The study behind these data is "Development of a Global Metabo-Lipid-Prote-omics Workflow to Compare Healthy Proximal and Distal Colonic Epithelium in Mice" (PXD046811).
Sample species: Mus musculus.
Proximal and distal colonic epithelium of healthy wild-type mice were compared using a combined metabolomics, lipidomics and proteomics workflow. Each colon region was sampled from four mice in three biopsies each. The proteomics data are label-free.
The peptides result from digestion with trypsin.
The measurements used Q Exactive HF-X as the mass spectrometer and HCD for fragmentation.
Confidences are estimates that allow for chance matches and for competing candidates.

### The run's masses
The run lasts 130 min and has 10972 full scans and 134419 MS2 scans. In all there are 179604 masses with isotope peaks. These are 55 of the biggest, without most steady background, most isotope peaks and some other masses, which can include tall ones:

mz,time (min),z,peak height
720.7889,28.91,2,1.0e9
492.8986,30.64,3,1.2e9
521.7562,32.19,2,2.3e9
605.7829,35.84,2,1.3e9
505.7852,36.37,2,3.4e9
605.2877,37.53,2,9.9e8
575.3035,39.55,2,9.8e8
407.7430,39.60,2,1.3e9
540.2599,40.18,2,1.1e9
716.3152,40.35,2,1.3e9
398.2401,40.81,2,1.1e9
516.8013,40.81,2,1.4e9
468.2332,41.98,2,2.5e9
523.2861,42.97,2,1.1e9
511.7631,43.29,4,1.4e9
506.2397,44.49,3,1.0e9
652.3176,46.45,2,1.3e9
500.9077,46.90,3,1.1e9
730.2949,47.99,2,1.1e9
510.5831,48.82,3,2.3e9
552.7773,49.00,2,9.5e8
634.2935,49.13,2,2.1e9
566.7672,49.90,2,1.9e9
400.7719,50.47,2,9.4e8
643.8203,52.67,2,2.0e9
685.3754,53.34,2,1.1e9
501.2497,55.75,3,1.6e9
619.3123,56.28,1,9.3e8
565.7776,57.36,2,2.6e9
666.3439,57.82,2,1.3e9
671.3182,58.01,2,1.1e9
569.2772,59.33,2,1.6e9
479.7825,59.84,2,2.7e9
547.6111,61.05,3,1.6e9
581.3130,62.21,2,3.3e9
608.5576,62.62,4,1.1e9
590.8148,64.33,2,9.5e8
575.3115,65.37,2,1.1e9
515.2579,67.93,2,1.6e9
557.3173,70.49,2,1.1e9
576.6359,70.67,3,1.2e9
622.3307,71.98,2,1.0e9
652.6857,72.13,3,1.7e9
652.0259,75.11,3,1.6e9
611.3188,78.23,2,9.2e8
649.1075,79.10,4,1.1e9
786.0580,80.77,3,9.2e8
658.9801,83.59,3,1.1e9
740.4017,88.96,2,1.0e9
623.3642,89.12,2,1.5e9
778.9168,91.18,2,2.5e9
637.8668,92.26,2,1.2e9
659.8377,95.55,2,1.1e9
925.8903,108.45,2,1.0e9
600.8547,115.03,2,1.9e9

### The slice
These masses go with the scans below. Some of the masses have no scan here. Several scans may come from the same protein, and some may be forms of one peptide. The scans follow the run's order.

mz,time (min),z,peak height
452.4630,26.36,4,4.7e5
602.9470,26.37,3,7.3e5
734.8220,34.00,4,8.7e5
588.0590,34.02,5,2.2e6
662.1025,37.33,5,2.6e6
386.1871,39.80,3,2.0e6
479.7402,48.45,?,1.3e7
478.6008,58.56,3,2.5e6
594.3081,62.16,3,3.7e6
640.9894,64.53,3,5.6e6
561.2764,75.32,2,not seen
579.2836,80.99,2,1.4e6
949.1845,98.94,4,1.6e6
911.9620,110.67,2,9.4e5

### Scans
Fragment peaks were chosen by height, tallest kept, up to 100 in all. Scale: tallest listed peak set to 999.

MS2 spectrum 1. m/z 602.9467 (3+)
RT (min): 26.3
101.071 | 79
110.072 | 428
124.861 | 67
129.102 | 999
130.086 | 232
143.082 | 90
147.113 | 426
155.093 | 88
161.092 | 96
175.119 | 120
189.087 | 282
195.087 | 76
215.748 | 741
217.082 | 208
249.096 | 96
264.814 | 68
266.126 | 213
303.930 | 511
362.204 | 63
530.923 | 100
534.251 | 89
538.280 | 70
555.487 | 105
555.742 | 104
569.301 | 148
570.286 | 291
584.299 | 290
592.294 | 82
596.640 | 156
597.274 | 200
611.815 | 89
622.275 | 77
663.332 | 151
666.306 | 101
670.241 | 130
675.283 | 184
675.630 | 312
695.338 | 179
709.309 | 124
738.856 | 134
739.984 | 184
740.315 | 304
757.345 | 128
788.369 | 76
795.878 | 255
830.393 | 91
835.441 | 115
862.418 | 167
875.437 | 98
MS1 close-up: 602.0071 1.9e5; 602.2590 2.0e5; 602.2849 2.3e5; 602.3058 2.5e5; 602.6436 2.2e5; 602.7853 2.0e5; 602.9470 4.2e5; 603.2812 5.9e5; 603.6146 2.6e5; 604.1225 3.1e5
What each peak is: {"y1": 147.11, "y3": 362.20, "y5": 592.29, "y6": 663.33, "y8": 862.42, "y10^2+": 569.30, "y12^2+": 695.34, "y13^2+": 738.86, "y14^2+": 795.88, "y14^3+": 530.92, "b2": 217.08, "b6": 670.24, "y1-18": 129.10, "y1-17": 130.09, "a2": 189.09, "precursor-17^3+": 597.27, "immonium Q": 101.07, "immonium H": 110.07}
Best match: SENSHDFKAQATESQK, 99%
Source protein: LIM domain and actin-binding protein 1 (Lima1, Q9ERG0)

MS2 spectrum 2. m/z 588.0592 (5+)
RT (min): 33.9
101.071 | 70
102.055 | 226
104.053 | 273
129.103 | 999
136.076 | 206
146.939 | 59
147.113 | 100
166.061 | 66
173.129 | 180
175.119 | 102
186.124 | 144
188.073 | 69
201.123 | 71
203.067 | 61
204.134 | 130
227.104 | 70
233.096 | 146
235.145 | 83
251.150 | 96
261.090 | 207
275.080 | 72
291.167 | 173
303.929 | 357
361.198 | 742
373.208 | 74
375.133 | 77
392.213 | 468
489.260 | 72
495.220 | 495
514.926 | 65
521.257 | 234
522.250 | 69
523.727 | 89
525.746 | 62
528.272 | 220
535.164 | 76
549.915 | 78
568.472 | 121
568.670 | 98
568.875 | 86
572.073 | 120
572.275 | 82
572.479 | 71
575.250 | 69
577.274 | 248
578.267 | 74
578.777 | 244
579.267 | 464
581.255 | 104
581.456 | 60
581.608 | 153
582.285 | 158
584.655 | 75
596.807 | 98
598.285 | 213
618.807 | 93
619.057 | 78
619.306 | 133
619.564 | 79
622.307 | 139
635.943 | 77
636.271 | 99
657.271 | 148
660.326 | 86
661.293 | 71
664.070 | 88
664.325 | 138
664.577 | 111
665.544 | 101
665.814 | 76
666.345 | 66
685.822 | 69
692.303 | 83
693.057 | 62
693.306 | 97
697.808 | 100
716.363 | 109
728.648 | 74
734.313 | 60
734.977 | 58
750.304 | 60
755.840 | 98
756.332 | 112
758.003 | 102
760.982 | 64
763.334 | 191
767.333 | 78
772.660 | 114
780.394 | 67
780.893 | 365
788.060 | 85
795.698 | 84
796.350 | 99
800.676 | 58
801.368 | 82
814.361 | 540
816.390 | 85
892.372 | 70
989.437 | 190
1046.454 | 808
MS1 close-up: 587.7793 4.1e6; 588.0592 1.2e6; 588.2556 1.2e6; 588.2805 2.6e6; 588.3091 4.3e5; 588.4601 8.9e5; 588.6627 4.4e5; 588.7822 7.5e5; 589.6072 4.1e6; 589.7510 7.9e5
What each peak is: {"y1": 147.11, "y2": 204.13, "y3": 291.17, "y4": 392.21, "y5": 521.26, "y6": 622.31, "y22^3+": 801.37, "b2": 261.09, "b3": 375.13, "b4": 535.16, "b19^3+": 734.31, "y1-18": 129.10, "a2": 233.10, "precursor-17^5+": 584.66, "immonium E": 102.06, "immonium M": 104.05}
Best match: MENC(+57.02)LGDSRHEAEKPETSENTETSGK, 90%
Source protein: LIM domain and actin-binding protein 1 (Lima1, Q9ERG0)
Probable co-eluting peptide: KGPEADSEWR/2 at m/z 587.78, with y1 175.12, b2 186.12, y2 361.20, y4 577.27, b6 598.29, y5 692.30, y6 763.33, b8 814.36, y8 989.44, y9 1046.45

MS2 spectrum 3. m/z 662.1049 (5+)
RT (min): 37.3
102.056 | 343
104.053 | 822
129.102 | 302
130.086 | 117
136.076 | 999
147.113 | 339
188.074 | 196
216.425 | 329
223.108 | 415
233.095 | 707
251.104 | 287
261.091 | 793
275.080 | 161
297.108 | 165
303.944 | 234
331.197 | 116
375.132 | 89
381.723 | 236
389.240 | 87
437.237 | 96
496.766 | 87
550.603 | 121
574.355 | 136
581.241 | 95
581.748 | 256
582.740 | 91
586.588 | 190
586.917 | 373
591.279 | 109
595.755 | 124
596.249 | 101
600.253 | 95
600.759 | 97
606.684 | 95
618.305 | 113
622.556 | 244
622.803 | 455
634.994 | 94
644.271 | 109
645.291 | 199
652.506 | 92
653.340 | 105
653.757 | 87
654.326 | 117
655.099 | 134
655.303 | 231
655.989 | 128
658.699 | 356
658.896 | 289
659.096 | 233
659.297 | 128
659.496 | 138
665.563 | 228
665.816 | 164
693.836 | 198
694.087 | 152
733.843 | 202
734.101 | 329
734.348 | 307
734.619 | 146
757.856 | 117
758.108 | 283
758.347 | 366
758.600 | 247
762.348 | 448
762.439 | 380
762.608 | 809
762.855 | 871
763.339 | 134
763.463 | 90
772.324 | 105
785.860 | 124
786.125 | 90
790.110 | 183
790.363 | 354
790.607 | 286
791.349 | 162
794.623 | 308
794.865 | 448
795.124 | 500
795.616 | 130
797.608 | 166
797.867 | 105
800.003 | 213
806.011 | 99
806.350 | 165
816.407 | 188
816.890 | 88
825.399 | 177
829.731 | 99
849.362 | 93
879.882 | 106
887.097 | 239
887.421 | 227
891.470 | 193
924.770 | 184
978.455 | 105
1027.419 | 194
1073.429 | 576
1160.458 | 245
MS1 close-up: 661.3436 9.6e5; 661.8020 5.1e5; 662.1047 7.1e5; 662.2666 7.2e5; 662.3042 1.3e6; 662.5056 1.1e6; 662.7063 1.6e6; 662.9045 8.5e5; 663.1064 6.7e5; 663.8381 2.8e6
Relative to scan 2, the neutral mass is about 370.23 Da heavier. Recurring here: scan 2's b2, b3 and y1. Moved by the same mass, divided by the ion's charge: scan 2's y2 to 574.36 (y5 here), y4 to 762.44 (y7 here), y5 to 891.47 (y8 here), y22^3+ to 924.77 (y25^3+ here).
What each peak is: {"y1": 147.11, "y3": 389.24, "y5": 574.36, "y6^2+": 331.20, "y7": 762.44, "y7^2+": 381.72, "y8": 891.47, "y9^2+": 496.77, "y11^2+": 618.31, "y15^2+": 825.40, "y15^3+": 550.60, "y22^3+": 829.73, "y24^3+": 887.10, "y25^3+": 924.77, "b2": 261.09, "b3": 375.13, "b10^2+": 600.76, "b20^3+": 772.32, "b21^3+": 806.01, "y1-18": 129.10, "y1-17": 130.09, "y8-18^2+": 437.24, "y15-18^2+": 816.41, "y15-17^2+": 816.89, "b18-18^2+": 1027.42, "a2": 233.10, "precursor-17^5+": 658.70, "immonium E": 102.06, "immonium M": 104.05, "precursor-17^5+ 13C": 658.90, "precursor-17^5+ 13C2": 659.10, "precursor-17^5+ 13C3": 659.30, "b21^3+ 13C": 806.35}
Best match: MENC(+57.02)LGDSRHEAEKPETSENTETSGKIEK, 99%
Source protein: LIM domain and actin-binding protein 1 (Lima1, Q9ERG0)

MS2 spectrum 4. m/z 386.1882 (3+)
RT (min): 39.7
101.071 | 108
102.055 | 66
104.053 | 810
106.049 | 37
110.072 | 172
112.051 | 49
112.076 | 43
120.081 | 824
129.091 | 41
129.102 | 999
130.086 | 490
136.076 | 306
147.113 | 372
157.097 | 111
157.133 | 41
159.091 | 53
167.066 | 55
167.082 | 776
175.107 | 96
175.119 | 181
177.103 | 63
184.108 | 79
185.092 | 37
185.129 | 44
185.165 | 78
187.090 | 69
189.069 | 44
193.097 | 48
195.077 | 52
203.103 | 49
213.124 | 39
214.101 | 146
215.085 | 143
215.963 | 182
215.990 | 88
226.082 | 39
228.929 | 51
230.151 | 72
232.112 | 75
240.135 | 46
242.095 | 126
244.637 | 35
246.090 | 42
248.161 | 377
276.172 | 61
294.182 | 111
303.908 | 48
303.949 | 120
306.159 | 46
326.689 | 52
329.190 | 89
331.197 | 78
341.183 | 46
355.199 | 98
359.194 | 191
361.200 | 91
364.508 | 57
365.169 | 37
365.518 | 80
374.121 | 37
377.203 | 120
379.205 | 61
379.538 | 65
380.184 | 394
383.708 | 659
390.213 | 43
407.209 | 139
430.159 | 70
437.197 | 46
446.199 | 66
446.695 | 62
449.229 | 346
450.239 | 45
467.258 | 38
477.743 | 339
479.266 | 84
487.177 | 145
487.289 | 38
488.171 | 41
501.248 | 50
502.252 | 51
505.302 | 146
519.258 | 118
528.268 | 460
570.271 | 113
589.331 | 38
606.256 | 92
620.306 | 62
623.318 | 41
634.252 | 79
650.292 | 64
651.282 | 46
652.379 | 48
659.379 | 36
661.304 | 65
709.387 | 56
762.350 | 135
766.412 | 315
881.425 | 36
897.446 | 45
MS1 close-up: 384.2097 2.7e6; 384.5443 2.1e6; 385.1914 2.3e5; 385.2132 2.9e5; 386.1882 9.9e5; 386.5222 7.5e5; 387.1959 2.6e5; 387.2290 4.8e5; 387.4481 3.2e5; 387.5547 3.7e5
What each peak is: {"y1": 147.11, "y2": 248.16, "y3": 377.20, "y4": 505.30, "y5^2+": 326.69, "y6": 709.39, "y6^2+": 355.20, "y7": 766.41, "y7^2+": 383.71, "y8": 897.45, "y8^2+": 449.23, "y1-18": 129.10, "y1-17": 130.09, "y2-18": 230.15, "y3-18": 359.19, "y4-18": 487.29, "y4-17^2+": 244.64, "b2-18": 242.10, "b3-17": 374.12, "b4-18": 430.16, "b5-18": 487.18, "b6-18": 634.25, "b7-18": 762.35, "b8-18^2+": 446.20, "a1": 101.07, "a2": 232.11, "precursor-18^3+": 380.18, "int MG": 189.07, "int MGG": 246.09, "int FK": 276.17, "int GGFK": 390.21, "immonium E": 102.06, "immonium M": 104.05, "immonium F": 120.08}
Best match: QMMGGFKETK, 99%
Source protein: Protein kinase C and casein kinase substrate in neurons protein 2 (Pacsin2, Q9WVE8)

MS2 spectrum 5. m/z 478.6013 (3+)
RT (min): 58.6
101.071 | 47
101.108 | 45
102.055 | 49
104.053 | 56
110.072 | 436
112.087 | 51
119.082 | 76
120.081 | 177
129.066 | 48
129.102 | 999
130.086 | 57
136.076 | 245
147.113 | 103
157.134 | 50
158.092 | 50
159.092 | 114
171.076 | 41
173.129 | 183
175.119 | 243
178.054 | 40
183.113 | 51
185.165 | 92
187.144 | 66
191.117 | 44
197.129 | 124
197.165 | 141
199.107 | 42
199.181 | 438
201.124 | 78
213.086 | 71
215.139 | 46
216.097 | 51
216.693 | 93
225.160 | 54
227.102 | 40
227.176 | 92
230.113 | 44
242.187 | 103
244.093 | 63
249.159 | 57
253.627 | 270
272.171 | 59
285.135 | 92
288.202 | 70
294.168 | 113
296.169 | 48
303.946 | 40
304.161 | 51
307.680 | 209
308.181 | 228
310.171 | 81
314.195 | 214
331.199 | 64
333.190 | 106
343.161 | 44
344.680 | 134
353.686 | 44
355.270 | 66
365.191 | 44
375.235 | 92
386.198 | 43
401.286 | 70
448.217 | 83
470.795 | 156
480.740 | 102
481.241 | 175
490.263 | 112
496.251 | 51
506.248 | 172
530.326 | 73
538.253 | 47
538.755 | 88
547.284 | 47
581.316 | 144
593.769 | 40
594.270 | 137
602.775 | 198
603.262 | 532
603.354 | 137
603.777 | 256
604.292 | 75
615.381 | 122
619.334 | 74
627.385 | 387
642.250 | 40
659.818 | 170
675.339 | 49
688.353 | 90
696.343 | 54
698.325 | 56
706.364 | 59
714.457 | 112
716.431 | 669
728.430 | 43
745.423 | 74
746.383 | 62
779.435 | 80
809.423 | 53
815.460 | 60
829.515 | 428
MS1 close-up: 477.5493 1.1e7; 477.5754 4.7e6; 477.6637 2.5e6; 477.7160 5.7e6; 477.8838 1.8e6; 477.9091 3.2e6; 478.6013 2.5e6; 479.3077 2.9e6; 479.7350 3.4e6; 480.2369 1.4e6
What each peak is: {"y1": 175.12, "y2": 288.20, "y3": 401.29, "y4": 530.33, "y5": 627.39, "y5^2+": 314.20, "y6": 728.43, "y7": 815.46, "b2": 294.17, "b4": 506.25, "b4^2+": 253.63, "b5": 619.33, "b5^2+": 310.17, "b6": 706.36, "b6^2+": 353.69, "y1-17": 158.09, "b6-18": 688.35, "b6-18^2+": 344.68, "immonium E": 102.06, "immonium H": 110.07, "immonium R-17": 112.09}
Best match: RHPDLSTPELLR, 99%
Source protein: Afamin (Afm, O89020)

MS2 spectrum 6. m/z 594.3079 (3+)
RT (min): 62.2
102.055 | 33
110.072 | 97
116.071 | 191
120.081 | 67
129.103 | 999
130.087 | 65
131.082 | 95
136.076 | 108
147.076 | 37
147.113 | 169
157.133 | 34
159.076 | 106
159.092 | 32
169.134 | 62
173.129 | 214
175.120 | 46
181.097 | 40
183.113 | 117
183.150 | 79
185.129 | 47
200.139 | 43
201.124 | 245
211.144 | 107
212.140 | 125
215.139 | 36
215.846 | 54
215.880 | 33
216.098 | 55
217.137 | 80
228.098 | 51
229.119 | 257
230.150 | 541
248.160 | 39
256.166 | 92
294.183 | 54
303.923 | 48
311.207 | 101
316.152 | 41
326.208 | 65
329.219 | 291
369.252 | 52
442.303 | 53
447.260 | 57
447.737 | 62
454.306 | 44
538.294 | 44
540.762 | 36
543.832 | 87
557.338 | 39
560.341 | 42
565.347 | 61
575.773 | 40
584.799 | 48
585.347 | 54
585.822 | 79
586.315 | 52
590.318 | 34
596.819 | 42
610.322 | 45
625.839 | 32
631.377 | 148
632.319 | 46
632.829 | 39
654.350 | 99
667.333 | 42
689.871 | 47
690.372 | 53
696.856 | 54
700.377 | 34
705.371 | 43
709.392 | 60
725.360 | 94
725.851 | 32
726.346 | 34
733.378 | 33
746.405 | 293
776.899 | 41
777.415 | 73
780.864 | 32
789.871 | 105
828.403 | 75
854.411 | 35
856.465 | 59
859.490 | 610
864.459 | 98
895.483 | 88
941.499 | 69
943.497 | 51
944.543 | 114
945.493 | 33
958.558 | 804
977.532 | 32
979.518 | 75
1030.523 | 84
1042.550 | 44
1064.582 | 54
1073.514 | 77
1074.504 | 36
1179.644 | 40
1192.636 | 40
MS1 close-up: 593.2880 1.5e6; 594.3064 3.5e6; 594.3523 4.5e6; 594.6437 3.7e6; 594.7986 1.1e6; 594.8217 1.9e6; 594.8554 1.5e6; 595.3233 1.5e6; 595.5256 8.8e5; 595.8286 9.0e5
What each peak is: {"y1": 116.07, "y3": 326.21, "y4": 454.31, "y9": 979.52, "y11": 1179.64, "y11^2+": 590.32, "y12^2+": 625.84, "y13^2+": 654.35, "y14^2+": 689.87, "y15^2+": 733.38, "b2": 229.12, "b3": 316.15, "b16^2+": 776.90, "y2-18": 211.14, "y10-17^2+": 538.29, "a2": 201.12, "immonium H": 110.07, "y14^2+ 13C": 690.37}
Best match: LDSSAGASLSSDHVKPLP, 90%
Source protein: Pyrroline-5-carboxylate reductase 1, mitochondrial (Pycr1, Q922W5)
Probable co-eluting peptide: SASSFVQTSFK/2 at m/z 594.80, with y1 147.11, b2 159.08, y2 294.18, y5 610.32, y6 709.39, y8 943.50, y9 1030.52

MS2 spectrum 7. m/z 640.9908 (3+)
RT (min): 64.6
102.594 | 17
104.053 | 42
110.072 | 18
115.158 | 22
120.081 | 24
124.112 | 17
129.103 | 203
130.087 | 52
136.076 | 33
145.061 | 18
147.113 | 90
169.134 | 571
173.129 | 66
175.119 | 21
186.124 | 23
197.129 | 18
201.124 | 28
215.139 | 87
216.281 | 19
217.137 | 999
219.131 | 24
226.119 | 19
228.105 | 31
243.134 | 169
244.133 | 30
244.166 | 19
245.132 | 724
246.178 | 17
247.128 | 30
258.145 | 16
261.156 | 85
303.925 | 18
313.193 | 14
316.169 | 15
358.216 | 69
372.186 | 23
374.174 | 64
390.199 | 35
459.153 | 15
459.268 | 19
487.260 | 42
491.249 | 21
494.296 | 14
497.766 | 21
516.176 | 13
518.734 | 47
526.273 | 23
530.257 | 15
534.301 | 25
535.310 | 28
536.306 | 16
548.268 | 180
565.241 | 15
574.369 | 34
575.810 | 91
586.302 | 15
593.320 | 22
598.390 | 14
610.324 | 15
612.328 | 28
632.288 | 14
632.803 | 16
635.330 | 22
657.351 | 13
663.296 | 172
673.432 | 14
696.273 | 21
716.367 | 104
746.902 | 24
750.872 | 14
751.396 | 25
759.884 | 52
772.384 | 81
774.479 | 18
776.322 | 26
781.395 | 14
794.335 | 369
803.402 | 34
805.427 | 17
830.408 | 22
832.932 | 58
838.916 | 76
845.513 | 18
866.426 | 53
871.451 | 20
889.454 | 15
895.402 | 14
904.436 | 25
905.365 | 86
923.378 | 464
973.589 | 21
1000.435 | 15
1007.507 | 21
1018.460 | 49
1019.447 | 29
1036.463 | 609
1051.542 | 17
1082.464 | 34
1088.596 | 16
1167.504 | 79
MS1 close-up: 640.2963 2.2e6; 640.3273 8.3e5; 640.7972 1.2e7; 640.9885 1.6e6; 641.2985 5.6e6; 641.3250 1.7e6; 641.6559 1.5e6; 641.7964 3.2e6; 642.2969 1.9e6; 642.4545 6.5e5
What each peak is: {"y1": 147.11, "y5": 574.37, "y6": 673.43, "y7": 774.48, "y8": 845.51, "y9": 973.59, "y10": 1088.60, "y11^2+": 610.32, "y13^2+": 716.37, "y14^2+": 759.88, "y15^2+": 803.40, "y16^2+": 838.92, "y17^2+": 904.44, "b2": 245.13, "b3": 316.17, "y1-18": 129.10, "y1-17": 130.09, "y14-18^2+": 750.87, "y16-17^2+": 830.41, "a2": 217.14, "int VSA": 258.15, "int PDMD": 459.15, "immonium M": 104.05}
Best match: IMASSPDMDQATVSALRK, 99%
Source protein: Pyrroline-5-carboxylate reductase 1, mitochondrial (Pycr1, Q922W5)
Probable co-eluting peptide: LMIEMDGTENK/2 at m/z 640.80, with y2 261.16, b3 358.22, y3 390.20, b4 487.26, y4 491.25, y5 548.27, y6 663.30, y7 794.34, y8 923.38, y9 1036.46, y10 1167.50

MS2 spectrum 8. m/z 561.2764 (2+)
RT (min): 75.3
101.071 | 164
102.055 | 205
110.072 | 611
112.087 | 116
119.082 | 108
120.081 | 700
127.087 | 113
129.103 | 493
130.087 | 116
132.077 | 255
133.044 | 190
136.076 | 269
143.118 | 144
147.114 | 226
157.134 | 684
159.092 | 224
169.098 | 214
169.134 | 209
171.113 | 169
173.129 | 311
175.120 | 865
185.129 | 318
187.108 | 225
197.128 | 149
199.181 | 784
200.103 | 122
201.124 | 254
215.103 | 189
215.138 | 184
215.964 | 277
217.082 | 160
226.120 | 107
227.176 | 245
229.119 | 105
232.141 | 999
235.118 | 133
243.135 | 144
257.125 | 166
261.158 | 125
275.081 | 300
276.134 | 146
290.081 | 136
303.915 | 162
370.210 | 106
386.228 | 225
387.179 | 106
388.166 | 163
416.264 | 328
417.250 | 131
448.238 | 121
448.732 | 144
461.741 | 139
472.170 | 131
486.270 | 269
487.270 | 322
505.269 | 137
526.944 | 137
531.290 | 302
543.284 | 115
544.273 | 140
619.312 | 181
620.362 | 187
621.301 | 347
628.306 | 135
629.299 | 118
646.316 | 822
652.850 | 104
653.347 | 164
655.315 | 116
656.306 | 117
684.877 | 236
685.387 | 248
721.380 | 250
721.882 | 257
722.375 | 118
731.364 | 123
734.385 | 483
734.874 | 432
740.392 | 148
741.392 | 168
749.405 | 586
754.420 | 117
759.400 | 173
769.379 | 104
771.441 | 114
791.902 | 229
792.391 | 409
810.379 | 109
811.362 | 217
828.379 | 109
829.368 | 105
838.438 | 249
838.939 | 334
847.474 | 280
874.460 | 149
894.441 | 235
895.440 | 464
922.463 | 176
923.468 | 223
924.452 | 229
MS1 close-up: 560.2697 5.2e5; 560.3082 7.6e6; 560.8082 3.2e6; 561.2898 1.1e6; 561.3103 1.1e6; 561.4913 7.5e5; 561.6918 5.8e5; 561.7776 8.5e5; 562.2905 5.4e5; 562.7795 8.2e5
What each peak is: {"y1": 175.12, "y5": 621.30, "y6": 734.39, "y7": 847.47, "b2": 275.08, "b3": 388.17, "immonium R-17": 112.09, "immonium C(cam)": 133.04}
Best match: NC(+57.02)LLTVMDR, 90%
Source protein: Thyroid hormone-inducible hepatic protein (Thrsp, Q62264)

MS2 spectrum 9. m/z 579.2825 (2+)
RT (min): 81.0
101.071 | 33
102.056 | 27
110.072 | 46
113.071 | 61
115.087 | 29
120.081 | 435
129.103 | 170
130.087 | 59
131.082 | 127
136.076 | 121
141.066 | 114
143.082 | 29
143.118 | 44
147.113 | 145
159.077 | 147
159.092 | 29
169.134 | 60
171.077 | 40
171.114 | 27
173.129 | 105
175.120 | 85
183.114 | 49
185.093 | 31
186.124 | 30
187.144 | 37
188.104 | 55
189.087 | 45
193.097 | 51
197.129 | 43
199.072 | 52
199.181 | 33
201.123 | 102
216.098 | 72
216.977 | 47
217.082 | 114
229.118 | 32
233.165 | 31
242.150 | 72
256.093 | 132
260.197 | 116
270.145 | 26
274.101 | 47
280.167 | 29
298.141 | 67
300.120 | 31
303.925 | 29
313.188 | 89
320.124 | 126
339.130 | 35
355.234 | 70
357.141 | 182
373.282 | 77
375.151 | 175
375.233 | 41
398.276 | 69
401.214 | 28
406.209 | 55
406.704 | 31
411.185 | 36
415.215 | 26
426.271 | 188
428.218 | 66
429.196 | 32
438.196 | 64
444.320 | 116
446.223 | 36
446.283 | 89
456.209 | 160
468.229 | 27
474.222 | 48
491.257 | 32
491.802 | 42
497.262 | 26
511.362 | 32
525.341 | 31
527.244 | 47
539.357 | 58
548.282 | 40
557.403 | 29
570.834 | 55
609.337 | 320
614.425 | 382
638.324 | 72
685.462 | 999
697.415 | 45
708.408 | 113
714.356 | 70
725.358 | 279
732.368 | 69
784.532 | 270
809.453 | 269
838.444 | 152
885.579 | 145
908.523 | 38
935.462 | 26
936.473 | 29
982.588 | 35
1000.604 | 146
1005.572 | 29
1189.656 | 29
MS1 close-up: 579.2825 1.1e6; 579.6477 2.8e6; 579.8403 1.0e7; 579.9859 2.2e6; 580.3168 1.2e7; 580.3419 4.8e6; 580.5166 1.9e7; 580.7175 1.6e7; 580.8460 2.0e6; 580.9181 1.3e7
What each peak is: {"y1": 175.12, "y4": 491.26, "y5": 638.32, "y6": 725.36, "y7": 838.44, "b3": 320.12, "immonium Q": 101.07, "immonium F": 120.08}
Best match: DGFLSFQTSR, 90%
Source protein: Trafficking protein particle complex subunit 1 (Trappc1, Q5NCF2)
Probable co-eluting peptide: GTDTVAGIALIK/2 at m/z 579.84, with y1 147.11, b2 159.08, y2 260.20, y3 373.28, b4 375.15, y4 444.32, b5 474.22, y5 557.40, y6 614.43, y7 685.46, y8 784.53, y9 885.58, y10 1000.60

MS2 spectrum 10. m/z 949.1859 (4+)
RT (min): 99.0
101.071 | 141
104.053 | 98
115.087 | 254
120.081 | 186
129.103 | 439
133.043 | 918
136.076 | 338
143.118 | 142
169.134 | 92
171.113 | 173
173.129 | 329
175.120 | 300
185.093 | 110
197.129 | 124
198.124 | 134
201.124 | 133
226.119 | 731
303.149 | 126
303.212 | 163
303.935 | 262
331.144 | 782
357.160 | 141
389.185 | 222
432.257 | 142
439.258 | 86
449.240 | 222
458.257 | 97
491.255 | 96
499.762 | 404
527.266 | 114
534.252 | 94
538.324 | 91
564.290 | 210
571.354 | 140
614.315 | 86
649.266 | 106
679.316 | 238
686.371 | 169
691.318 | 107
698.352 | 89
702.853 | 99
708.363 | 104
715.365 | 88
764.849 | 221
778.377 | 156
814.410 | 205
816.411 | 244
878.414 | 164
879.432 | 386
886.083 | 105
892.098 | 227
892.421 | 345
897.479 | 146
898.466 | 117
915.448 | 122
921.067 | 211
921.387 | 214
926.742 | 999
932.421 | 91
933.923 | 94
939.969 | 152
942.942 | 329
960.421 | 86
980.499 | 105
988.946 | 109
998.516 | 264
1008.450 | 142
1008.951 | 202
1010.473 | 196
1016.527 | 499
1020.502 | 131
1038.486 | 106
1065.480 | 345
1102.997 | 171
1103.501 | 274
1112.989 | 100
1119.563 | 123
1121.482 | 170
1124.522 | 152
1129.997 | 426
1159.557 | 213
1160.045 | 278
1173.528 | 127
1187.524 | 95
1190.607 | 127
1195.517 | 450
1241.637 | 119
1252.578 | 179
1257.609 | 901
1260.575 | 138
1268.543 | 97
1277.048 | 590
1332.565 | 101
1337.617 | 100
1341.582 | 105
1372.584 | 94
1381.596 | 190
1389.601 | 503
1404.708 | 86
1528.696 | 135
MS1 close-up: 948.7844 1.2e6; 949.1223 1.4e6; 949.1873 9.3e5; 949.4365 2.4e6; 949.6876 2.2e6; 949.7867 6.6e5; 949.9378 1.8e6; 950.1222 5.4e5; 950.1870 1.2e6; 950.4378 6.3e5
What each peak is: {"y1": 175.12, "y2": 303.21, "y3": 432.26, "y5": 708.36, "y8": 1124.52, "y9": 1252.58, "y10": 1381.60, "y10^2+": 691.32, "y11": 1528.70, "y11^2+": 764.85, "y13^2+": 878.41, "y14^2+": 942.94, "y15^2+": 1008.45, "y16^2+": 1065.48, "y17^2+": 1130.00, "y18^2+": 1195.52, "y19^2+": 1277.05, "y21^2+": 1389.60, "y21^3+": 926.74, "y22^3+": 960.42, "b2": 201.12, "b4": 458.26, "b5": 571.35, "b6": 686.37, "b9": 1016.53, "b11": 1241.64, "b12": 1404.71, "b12^2+": 702.85, "y14-18^2+": 933.92, "y17-17^2+": 1121.48, "y19-17^2+": 1268.54, "y20-17^2+": 1332.57, "b8-18": 897.48, "b8-17": 898.47, "b8-18^2+": 449.24, "b9-18": 998.52, "b9-18^2+": 499.76, "a2": 173.13, "int PQ-28": 198.12, "int PQ": 226.12, "int PQY": 389.19, "int PQYME": 649.27, "immonium Q": 101.07, "immonium M": 104.05, "immonium F": 120.08, "immonium C(cam)": 133.04, "immonium Y": 136.08, "y15^2+ 13C": 1008.95}
Best match: SLKELDQTTPQYMENMEQVFEQC(+57.02)QQFEEKR, 99%
Source protein: Protein kinase C and casein kinase substrate in neurons protein 2 (Pacsin2, Q9WVE8)
Probable co-eluting peptide: VAC(+57.02)PVIEVINDKDMSYMTVDNFQR/3 at m/z 948.78, with b2 171.11, b3 331.14, b5 527.27, y4 564.29, y5 679.32, y7 879.43, y8 1010.47, y10 1260.58

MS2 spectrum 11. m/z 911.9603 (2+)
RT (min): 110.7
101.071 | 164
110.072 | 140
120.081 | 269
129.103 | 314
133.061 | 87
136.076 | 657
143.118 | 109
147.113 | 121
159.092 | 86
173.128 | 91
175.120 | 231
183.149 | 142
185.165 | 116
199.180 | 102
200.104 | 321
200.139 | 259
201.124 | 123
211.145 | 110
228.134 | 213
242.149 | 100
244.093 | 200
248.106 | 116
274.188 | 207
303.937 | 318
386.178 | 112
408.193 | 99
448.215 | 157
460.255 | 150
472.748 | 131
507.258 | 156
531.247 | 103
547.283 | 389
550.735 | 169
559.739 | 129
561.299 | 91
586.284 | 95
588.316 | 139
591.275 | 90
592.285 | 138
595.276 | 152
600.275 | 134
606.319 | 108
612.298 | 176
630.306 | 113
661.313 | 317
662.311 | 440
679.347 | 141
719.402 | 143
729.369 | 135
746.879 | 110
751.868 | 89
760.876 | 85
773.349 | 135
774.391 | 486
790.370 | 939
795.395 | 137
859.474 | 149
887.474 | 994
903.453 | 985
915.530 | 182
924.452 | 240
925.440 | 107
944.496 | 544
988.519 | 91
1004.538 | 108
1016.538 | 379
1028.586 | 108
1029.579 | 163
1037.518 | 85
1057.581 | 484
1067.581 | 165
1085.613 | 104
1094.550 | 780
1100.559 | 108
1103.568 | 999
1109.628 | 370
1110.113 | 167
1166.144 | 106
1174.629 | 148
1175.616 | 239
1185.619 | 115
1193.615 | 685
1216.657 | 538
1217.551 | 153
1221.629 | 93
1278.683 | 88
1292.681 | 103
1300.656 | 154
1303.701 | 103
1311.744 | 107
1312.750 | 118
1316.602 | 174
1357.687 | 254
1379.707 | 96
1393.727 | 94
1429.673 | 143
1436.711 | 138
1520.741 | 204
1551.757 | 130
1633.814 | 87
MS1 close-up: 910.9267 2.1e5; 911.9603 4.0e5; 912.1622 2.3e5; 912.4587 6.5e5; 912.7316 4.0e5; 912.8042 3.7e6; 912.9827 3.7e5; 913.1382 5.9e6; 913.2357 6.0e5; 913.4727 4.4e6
What each peak is: {"y1": 175.12, "y4": 448.22, "y5": 561.30, "y7": 795.40, "y8": 924.45, "y9": 1037.52, "y10": 1094.55, "y11": 1193.62, "y12": 1292.68, "y13": 1393.73, "b2": 228.13, "b5": 531.25, "b6": 630.31, "b7": 729.37, "y11-18": 1175.62, "y11-18^2+": 588.32, "b6-18": 612.30, "b13-18": 1357.69, "a2": 200.14, "precursor-17^2+": 903.45, "immonium F": 120.08}
Best match: NLSDTVVGLESFIGSER, 99%
Source protein: Elongator complex protein 4 (Elp4, Q9ER73)
Probable co-eluting peptide: RNDFQLIGIQDGYLSLLQDSGEVR/3 at m/z 912.80, with y2 274.19, b3 386.18, y4 460.26, y5 547.28, y6 662.31, b6 774.39, y7 790.37, b7 887.47, b8 944.50, y9 1016.54, b9 1057.58, y10 1103.57, y11 1216.66, b11 1300.66, b13 1520.74, y14 1551.76

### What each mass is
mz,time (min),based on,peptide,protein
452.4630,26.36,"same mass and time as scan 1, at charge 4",SENSHDFKAQATESQK,Lima1
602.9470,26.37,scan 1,SENSHDFKAQATESQK,Lima1
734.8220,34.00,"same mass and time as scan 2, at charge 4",MENC(+57.02)LGDSRHEAEKPETSENTETSGK,Lima1
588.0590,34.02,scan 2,MENC(+57.02)LGDSRHEAEKPETSENTETSGK,Lima1
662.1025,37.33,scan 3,MENC(+57.02)LGDSRHEAEKPETSENTETSGKIEK,Lima1
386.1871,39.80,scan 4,QMMGGFKETK,Pacsin2
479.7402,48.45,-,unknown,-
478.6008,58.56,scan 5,RHPDLSTPELLR,Afm
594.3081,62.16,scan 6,LDSSAGASLSSDHVKPLP,Pycr1
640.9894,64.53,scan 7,IMASSPDMDQATVSALRK,Pycr1
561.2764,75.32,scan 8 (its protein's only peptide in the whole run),NC(+57.02)LLTVMDR,Thrsp (rests on one peptide)
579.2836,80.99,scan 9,DGFLSFQTSR,Trappc1
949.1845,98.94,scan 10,SLKELDQTTPQYMENMEQVFEQC(+57.02)QQFEEKR,Pacsin2
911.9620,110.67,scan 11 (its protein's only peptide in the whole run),NLSDTVVGLESFIGSER,Elp4 (rests on one peptide)

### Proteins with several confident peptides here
- Scans 1, 2 and 3: 3 peptides of LIM domain and actin-binding protein 1 (Lima1, Q9ERG0). These scans cover residues 145-189 of its 753 residues.
- Scans 4 and 10: 2 peptides of Protein kinase C and casein kinase substrate in neurons protein 2 (Pacsin2, Q9WVE8). These scans cover residues 123-132 and 211-240 of its 486 residues.
- Scans 6 and 7: 2 peptides of Pyrroline-5-carboxylate reductase 1, mitochondrial (Pycr1, Q922W5). These scans cover residues 30-47 and 292-309 of its 309 residues.